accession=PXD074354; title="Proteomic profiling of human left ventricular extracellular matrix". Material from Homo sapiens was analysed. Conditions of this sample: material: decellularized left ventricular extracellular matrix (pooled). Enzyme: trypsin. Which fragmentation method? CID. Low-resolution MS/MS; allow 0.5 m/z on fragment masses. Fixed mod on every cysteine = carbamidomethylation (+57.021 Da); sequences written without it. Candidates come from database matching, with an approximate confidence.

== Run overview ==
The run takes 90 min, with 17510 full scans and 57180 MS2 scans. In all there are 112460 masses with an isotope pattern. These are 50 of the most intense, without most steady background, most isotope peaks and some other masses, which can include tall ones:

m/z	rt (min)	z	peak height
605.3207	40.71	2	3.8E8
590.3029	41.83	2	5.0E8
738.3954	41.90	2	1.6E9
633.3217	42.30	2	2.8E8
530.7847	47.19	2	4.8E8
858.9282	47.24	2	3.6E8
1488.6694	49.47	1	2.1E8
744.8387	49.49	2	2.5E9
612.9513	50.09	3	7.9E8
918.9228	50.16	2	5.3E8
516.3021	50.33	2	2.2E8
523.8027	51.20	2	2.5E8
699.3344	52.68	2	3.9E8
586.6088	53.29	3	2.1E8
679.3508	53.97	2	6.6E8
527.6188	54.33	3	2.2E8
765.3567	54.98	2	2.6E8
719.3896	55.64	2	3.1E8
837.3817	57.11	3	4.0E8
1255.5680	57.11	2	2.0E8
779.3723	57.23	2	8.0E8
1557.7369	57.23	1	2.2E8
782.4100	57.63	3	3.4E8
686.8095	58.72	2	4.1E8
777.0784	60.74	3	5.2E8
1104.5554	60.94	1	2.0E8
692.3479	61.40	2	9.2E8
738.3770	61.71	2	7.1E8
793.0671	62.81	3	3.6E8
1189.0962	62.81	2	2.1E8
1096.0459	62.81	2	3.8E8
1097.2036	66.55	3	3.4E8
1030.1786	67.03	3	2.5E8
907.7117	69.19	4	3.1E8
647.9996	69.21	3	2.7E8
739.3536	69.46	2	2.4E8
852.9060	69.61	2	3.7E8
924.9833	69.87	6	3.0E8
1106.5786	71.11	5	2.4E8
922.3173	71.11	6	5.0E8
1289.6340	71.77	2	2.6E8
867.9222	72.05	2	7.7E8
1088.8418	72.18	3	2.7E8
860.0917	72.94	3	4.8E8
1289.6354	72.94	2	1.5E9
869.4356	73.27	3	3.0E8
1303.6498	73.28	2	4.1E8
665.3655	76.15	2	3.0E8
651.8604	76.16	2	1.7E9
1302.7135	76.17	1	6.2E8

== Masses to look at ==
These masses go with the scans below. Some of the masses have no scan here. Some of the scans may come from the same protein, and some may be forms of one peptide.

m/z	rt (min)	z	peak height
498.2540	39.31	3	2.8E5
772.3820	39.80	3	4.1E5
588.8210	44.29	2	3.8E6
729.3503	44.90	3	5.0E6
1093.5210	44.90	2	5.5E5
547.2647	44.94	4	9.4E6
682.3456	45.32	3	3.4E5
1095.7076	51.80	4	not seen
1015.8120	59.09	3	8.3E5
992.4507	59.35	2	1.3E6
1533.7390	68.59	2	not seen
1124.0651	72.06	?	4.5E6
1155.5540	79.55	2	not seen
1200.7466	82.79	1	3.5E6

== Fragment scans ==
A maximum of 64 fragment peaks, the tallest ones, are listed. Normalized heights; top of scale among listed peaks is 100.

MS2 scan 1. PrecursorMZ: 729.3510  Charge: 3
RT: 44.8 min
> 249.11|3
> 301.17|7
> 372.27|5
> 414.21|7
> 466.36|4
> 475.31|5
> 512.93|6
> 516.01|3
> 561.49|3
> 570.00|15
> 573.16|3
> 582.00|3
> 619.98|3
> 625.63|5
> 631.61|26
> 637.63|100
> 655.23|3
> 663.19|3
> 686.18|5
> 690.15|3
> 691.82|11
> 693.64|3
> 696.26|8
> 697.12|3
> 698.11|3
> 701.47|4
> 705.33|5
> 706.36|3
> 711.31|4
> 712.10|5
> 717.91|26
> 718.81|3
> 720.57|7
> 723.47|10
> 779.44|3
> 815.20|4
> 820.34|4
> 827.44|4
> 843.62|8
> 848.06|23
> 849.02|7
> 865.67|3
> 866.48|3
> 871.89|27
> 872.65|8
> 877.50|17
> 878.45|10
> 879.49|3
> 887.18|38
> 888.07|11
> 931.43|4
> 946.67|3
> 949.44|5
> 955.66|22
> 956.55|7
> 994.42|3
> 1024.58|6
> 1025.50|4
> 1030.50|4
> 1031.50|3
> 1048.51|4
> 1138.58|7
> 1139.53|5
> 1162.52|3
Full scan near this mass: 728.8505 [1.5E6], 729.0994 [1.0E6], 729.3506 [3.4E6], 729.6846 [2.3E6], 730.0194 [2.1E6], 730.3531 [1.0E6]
Best match: LYHSEAFTVNFGDTEEAKK
Estimated probability: 99%
From: Alpha-1-antitrypsin (SERPINA1, P01009)
Peak annotations:
  414.21 b3
  475.31 y4
  512.93 y9(2+)
  570.00 y10(2+)
  582.00 b10(2+)
  631.61 y17-H2O(3+) or y17-NH3(3+)
  637.63 y17(3+)
  691.82 y18(3+)
  701.47 b6
  705.33 y6
  723.47 precursor-H2O(3+)
  843.62 y15(2+)
  877.50 y8
  878.45 y8 13C
  887.18 y16(2+)
  931.43 b8-H2O
  949.44 b8
  955.66 y17(2+)
  1024.58 y9
  1025.50 y9 13C
  1030.50 b9-H2O
  1031.50 b9-H2O 13C
  1048.51 b9
  1138.58 y10
  1139.53 y10 13C
  1162.52 b10

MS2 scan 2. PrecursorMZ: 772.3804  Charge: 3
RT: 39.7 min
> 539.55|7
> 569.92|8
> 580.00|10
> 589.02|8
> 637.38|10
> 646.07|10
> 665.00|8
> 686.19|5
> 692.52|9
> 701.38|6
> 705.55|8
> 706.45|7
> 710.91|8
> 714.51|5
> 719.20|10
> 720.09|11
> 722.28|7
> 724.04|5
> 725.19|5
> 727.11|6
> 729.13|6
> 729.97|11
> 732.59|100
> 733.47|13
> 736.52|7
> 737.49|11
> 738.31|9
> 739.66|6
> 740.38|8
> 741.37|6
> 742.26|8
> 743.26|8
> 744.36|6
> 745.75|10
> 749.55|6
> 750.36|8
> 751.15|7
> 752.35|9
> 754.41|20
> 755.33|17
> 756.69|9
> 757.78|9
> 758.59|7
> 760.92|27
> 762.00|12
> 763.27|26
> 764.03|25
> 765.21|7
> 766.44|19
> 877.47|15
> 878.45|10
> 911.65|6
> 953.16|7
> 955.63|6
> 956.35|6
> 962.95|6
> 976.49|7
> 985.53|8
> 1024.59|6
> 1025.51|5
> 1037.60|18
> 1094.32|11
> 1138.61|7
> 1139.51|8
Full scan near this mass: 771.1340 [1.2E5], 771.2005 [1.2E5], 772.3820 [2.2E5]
Best match: KLYHSEAFTVNFGDTEEAKK picked at isotope +1
Estimated probability: 60%
Runners-up: KLYHSEAFTVN(deam)FGDTEEAKK (confidence 20%); something unlisted (confidence 20%)
From: Alpha-1-antitrypsin (SERPINA1, P01009), if the peptide is right
Peak annotations, assuming the first:
  569.92 y10(2+)
  580.00 b10-H2O(2+)
  589.02 b10(2+)
  646.07 b11(2+)
  705.55 y6
  740.38 b6-H2O
  743.26 y13(2+)
  766.44 precursor-H2O(3+)
  877.47 y8
  878.45 y8 13C
  955.63 y17(2+)
  976.49 b8
  1024.59 y9
  1138.61 y10

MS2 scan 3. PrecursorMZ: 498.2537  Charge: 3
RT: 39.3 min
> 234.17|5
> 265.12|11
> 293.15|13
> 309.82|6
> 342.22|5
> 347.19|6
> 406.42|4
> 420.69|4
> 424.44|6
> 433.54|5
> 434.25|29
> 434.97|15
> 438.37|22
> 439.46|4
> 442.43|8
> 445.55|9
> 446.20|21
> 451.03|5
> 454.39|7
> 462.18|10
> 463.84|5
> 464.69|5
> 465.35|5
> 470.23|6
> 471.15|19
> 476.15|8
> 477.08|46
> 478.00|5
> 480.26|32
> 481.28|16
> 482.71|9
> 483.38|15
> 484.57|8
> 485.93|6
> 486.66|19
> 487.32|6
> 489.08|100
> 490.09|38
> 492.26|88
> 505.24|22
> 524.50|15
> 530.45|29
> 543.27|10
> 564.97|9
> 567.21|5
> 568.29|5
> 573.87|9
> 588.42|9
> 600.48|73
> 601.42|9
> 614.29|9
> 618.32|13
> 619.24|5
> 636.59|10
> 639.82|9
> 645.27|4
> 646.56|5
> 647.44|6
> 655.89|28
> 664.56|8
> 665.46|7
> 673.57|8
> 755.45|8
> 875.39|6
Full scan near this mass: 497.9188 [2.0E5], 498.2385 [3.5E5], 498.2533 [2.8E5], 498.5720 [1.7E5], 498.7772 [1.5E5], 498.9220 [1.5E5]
Best match: KETSDGEKETIQK
Estimated probability: 85%
Runners-up: something unlisted (confidence 15%)
From: Liprin-beta-1 (PPFIBP1, Q86W92)
Peak annotations:
  342.22 b3-NH3
  438.37 b8(2+) or y7(2+)
  446.20 b4
  489.08 y4
  490.09 y4 13C
  492.26 precursor-H2O(3+)
  524.50 y9(2+)
  543.27 b5-H2O

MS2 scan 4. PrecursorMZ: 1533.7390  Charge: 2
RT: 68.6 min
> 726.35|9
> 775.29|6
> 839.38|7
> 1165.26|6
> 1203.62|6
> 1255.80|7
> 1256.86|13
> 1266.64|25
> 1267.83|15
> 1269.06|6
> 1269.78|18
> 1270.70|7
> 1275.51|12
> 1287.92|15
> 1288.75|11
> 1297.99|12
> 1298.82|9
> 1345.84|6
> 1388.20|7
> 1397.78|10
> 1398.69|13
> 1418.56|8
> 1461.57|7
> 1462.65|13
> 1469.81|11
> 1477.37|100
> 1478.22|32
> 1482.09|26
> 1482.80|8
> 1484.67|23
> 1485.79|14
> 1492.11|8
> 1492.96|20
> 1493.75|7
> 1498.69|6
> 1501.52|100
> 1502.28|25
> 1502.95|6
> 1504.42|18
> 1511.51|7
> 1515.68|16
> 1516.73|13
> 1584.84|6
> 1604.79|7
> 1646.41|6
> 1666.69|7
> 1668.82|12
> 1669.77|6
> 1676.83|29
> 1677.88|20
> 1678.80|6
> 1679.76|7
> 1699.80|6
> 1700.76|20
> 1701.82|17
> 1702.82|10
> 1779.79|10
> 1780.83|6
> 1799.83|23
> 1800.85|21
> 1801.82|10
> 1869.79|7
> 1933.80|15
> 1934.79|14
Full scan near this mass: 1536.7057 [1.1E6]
Best match: VLYDAEISQIHQSVTDTNVILSM(ox)DN(deam)SR picked at isotope +1
Estimated probability: 75%
Runners-up: VLYDAEISQIHQ(deam)SVTDTNVILSM(ox)DN(deam)SR (confidence 10%); VLYDAEISQ(deam)IHQSVTDTNVILSM(ox)DN(deam)SR (confidence 5%)
From: Keratin, type II cytoskeletal 2 epidermal (KRT2, P35908) (or a close relative), a common contaminant
Peak annotations, assuming the first:
  726.35 y6
  839.38 y7
  1266.64 y11
  1267.83 y11 13C
  1269.78 b11
  1270.70 b11 13C
  1397.78 b12
  1484.67 b13
  1485.79 b13 13C
  1666.69 b15-H2O
  1668.82 y15
  1669.77 y15 13C
  1779.79 y16-NH3
  1780.83 y16-NH3 13C
  1799.83 b16
  1800.85 b16 13C
  1933.80 y17
  1934.79 y17 13C

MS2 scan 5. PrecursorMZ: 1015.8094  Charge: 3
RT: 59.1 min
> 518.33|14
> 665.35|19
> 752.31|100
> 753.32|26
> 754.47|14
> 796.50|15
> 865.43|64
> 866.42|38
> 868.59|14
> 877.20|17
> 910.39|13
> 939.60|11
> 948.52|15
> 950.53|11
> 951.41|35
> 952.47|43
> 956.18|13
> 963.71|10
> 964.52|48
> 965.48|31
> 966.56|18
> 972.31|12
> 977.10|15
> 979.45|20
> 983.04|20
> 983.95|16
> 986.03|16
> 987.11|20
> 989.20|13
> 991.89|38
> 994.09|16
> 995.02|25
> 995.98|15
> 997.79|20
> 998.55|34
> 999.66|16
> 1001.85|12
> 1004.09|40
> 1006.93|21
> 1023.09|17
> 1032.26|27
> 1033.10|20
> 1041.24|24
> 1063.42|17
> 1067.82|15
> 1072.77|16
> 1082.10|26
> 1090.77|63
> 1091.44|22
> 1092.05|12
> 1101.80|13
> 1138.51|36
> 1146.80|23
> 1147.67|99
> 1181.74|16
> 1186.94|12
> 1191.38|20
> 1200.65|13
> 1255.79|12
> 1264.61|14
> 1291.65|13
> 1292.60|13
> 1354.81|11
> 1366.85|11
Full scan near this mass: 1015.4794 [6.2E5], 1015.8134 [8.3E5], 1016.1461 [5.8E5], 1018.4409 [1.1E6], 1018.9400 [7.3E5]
Best match: HLN(deam)EEELGQLQTQASDTSVVLSM(ox)DNNR
Estimated probability: 90%
From: Keratin, type II cytoskeletal 78 (KRT78, Q8N1N4) (or a close relative), a common contaminant
Peak annotations:
  518.33 y4
  665.35 y5
  752.31 y6
  865.43 y7
  939.60 b17-H2O(2+)
  948.52 b17(2+)
  964.52 y8
  965.48 y8 13C
  983.04 b18-H2O(2+)
  991.89 b18(2+)
  1063.42 y9
  1090.77 y20(2+)
  1191.38 b22(2+)
  1255.79 b23-H2O(2+)
  1264.61 b23(2+) or a11
  1292.60 b11

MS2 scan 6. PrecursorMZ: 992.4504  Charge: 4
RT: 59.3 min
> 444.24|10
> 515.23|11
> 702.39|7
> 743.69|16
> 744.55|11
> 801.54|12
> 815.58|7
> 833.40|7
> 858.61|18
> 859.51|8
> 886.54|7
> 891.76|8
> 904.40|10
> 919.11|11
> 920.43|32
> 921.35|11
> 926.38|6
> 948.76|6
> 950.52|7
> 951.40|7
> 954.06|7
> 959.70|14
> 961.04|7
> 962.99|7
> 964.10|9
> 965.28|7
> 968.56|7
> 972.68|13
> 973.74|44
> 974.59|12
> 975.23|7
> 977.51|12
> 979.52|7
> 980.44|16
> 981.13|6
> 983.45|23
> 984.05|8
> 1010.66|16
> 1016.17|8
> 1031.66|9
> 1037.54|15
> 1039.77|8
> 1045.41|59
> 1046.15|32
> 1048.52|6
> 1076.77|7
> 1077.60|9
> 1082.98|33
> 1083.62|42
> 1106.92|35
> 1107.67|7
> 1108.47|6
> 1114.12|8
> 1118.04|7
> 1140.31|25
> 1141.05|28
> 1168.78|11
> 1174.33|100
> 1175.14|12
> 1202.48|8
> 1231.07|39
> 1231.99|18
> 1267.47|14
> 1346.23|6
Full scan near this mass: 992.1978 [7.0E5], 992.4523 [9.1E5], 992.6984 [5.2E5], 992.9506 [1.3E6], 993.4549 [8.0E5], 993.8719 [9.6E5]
Best match: LYGITTALSQCPQGHNYCSVNN(deam)GGCTHLCLATPGSR picked at isotope +1
Estimated probability: 85%
Runners-up: something unlisted (confidence 15%)
From: Nidogen-1 (NID1, P14543)
Peak annotations:
  702.39 b7-H2O
  801.54 y15(2+)
  815.58 b8-H2O
  833.40 b8
  858.61 y16(2+)
  920.43 b9
  921.35 b9 13C
  973.74 y26(3+)
  1016.17 y27(3+)
  1031.66 y19(2+)
  1045.41 y28(3+)
  1048.52 b10
  1082.98 y29(3+)
  1106.92 y30(3+)
  1140.31 y31(3+)
  1174.33 b21-H2O(2+) or y32(3+)
  1267.47 y23(2+)

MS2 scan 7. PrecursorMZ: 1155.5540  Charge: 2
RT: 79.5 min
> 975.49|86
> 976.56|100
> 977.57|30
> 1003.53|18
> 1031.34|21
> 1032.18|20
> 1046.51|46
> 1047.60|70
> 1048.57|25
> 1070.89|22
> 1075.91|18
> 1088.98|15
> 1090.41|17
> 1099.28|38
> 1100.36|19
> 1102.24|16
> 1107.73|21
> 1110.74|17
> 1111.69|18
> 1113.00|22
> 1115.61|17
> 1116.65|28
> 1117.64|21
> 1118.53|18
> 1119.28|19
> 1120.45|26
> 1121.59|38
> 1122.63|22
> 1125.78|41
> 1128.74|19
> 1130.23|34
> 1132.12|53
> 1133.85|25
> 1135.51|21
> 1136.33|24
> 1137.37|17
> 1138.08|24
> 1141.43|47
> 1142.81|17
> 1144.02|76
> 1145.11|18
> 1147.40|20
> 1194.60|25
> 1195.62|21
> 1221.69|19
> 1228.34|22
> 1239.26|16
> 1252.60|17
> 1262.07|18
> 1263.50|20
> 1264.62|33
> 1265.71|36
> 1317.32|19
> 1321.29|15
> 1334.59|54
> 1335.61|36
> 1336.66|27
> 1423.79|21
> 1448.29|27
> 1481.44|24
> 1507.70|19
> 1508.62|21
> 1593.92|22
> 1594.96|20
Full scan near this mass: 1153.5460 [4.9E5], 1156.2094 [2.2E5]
Best match: DMDLVEVNEAFAPQ(deam)YLAVER
Estimated probability: 50%
Runners-up: DMDLVEVNEAFAPQYLAVER picked at isotope +1 (confidence 10%); something unlisted (confidence 40%)
From: 3-ketoacyl-CoA thiolase, mitochondrial (ACAA2, P42765), if the peptide is right
Peak annotations, assuming the first:
  976.56 y8
  977.57 y8 13C
  1047.60 y9
  1048.57 y9 13C
  1194.60 y10
  1195.62 y10 13C
  1263.50 b11
  1265.71 y11
  1334.59 b12
  1335.61 b12 13C

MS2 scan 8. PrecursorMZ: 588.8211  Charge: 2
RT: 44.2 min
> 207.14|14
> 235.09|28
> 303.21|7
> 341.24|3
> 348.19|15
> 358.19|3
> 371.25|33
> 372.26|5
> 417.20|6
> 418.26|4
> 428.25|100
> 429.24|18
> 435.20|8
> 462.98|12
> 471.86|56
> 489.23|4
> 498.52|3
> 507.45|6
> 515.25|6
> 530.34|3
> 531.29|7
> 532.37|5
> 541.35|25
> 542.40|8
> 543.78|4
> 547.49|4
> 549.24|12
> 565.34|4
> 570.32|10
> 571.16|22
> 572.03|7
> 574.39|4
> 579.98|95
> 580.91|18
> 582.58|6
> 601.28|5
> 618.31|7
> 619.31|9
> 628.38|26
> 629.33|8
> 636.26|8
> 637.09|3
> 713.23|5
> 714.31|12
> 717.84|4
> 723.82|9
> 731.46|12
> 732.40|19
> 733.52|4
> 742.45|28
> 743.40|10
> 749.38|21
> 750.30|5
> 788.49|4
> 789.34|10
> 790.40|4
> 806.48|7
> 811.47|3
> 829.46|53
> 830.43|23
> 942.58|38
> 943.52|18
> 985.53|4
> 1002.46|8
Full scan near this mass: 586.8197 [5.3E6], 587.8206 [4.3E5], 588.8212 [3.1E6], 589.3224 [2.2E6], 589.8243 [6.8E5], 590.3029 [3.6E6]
Best match: YALSNSIGPVR
Estimated probability: 99%
From: Nidogen-1 (NID1, P14543)
Peak annotations:
  207.14 a2
  235.09 b2
  348.19 b3
  371.25 y3
  372.26 y3 13C
  417.20 b4-H2O
  428.25 y4
  429.24 y4 13C
  435.20 b4
  462.98 y9-H2O(2+)
  471.86 y9(2+)
  507.45 y10(2+)
  531.29 b5-H2O
  541.35 y5
  542.40 y5 13C
  549.24 b5
  579.98 precursor-H2O(2+)
  618.31 b6-H2O
  619.31 b6-NH3
  628.38 y6
  629.33 y6 13C
  636.26 b6
  637.09 b6 13C
  731.46 b7-H2O
  732.40 b7-NH3
  733.52 b7-NH3 13C
  742.45 y7
  743.40 y7 13C
  749.38 b7
  750.30 b7 13C
  788.49 b8-H2O
  789.34 b8-NH3
  790.40 b8-NH3 13C
  806.48 b8
  811.47 y8-H2O
  829.46 y8
  830.43 y8 13C
  942.58 y9
  943.52 y9 13C
  985.53 b10-NH3
  1002.46 b10

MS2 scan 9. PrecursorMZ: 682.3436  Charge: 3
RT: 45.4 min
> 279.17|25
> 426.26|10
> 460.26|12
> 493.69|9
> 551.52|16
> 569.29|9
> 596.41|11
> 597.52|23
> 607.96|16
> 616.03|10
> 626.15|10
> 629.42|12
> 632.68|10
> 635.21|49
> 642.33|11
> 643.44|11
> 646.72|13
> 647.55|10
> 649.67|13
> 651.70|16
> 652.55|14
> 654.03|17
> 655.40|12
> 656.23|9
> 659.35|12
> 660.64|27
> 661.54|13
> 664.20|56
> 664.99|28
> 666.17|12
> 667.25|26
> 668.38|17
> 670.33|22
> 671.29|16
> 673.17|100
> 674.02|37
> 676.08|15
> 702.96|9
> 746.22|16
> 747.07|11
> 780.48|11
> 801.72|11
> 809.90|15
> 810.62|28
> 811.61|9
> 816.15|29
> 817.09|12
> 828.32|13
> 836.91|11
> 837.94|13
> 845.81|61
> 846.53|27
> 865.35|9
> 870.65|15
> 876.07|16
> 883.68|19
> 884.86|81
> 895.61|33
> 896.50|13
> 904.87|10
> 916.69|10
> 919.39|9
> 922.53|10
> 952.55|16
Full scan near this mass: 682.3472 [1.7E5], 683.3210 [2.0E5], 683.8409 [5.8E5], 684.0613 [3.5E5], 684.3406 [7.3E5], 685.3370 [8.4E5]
Best match: AALVAQNYIN(deam)YQQGTPHR
Estimated probability: 65%
Runners-up: AALVAQNYINYQ(deam)QGTPHR (confidence 5%); AALVAQNYINYQQ(deam)GTPHR (confidence 5%); something unlisted (confidence 25%)
From: Latexin (LXN, Q9BS40), if the peptide is right
Peak annotations, assuming the first:
  426.26 b5
  551.52 y9(2+)
  607.96 y10(2+)
  635.21 y16(3+)
  676.08 b12(2+)
  810.62 y13(2+)
  845.81 y14(2+)
  895.61 y15(2+)

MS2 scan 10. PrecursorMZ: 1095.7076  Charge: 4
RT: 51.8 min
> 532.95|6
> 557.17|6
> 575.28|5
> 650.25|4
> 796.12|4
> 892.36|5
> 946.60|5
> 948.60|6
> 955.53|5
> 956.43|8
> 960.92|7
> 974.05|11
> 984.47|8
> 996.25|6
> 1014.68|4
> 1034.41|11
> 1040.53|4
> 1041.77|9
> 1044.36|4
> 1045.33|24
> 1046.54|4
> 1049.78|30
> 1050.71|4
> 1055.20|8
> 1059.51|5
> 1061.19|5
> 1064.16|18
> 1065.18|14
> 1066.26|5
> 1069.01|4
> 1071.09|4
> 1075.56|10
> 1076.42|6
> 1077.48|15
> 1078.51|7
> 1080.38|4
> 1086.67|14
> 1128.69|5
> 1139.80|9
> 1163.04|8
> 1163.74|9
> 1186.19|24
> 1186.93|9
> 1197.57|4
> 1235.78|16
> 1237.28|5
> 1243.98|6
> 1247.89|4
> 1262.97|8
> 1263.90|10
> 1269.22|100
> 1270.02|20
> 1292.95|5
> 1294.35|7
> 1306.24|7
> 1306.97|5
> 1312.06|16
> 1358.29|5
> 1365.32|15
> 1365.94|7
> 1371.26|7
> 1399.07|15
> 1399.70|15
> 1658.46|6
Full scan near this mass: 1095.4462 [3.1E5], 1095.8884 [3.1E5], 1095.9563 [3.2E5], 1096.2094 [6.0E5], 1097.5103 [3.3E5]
Best match: ALTCEPGYALKDGECEDVDECAM(ox)GTHTCQPGFLCQNTK picked at isotope +1
Estimated probability: 85%
Runners-up: something unlisted (confidence 15%)
From: Fibulin-2 (FBLN2, P98095)
Peak annotations:
  532.95 y9(2+)
  557.17 b5-H2O
  575.28 b5
  650.25 y5
  948.60 y16(2+)
  955.53 b17(2+)
  1064.16 y18(2+)
  1128.69 y19(2+)
  1139.80 y29(3+)
  1186.19 y20(2+)
  1235.78 y21(2+)
  1269.22 y33(3+)
  1292.95 y22(2+)
  1312.06 y34(3+)
  1365.32 y35(3+)
  1399.07 y36(3+)

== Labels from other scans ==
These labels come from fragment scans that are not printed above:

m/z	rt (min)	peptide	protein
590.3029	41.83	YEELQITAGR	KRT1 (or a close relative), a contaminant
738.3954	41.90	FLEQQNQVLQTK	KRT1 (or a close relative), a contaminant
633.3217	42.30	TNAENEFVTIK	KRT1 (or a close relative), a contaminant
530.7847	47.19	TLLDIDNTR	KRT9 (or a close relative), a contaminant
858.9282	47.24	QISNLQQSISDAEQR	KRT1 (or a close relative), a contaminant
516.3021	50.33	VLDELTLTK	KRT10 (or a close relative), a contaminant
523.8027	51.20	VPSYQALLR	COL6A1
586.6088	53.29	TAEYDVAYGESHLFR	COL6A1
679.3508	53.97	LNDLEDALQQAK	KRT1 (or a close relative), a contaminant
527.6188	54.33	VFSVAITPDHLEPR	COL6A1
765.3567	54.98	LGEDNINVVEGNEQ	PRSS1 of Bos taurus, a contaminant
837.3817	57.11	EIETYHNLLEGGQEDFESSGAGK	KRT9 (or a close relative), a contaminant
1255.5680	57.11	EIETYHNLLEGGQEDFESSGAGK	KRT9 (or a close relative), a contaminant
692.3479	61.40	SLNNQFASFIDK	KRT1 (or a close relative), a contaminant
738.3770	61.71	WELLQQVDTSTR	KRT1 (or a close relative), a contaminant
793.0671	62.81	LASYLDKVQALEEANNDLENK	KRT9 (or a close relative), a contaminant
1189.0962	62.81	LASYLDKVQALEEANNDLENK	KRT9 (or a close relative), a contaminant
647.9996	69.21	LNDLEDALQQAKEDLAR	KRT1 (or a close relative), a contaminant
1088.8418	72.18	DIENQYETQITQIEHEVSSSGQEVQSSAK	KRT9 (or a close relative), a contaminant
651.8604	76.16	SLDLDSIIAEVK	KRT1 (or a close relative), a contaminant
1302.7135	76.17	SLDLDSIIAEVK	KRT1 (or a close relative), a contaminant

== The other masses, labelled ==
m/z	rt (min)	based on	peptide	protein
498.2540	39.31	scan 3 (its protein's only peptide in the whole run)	KETSDGEKETIQK	PPFIBP1 (rests on one peptide)
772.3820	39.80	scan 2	KLYHSEAFTVNFGDTEEAKK picked at isotope +1 (uncertain)	SERPINA1, if the peptide is right
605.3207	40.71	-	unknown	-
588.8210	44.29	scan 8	YALSNSIGPVR	NID1
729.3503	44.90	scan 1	LYHSEAFTVNFGDTEEAKK	SERPINA1
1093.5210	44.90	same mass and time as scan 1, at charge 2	LYHSEAFTVNFGDTEEAKK	SERPINA1
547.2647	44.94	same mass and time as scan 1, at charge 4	LYHSEAFTVNFGDTEEAKK	SERPINA1
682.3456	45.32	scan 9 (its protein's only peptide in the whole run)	AALVAQNYIN(deam)YQQGTPHR (uncertain)	LXN, if the peptide is right (rests on one peptide)
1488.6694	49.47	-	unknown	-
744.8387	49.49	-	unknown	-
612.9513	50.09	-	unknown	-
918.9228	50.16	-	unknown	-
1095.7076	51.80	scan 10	ALTCEPGYALKDGECEDVDECAM(ox)GTHTCQPGFLCQNTK picked at isotope +1	FBLN2
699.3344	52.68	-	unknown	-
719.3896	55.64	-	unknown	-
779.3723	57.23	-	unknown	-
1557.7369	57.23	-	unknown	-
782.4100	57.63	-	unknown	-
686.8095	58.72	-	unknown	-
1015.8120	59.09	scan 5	HLN(deam)EEELGQLQTQASDTSVVLSM(ox)DNNR	KRT78 (or a close relative), a contaminant
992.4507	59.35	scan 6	LYGITTALSQCPQGHNYCSVNN(deam)GGCTHLCLATPGSR picked at isotope +1	NID1
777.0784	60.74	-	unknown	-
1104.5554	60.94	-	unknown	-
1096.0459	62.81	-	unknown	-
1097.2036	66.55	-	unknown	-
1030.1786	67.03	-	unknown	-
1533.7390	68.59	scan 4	VLYDAEISQIHQSVTDTNVILSM(ox)DN(deam)SR picked at isotope +1 (modification uncertain)	KRT2 (or a close relative), a contaminant
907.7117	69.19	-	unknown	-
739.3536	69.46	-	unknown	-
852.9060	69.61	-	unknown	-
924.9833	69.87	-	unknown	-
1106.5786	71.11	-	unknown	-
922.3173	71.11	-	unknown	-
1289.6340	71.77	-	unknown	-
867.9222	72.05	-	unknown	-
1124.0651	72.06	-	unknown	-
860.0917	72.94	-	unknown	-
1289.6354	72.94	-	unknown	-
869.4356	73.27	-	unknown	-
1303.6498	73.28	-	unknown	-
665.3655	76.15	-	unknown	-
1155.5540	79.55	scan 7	DMDLVEVNEAFAPQ(deam)YLAVER (uncertain)	ACAA2, if the peptide is right
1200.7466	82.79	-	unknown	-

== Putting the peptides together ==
- Scans 6 and 8: 2 peptides of Nidogen-1 (NID1, P14543). These scans cover residues 651-661 and 1195-1230 of its 1247 residues.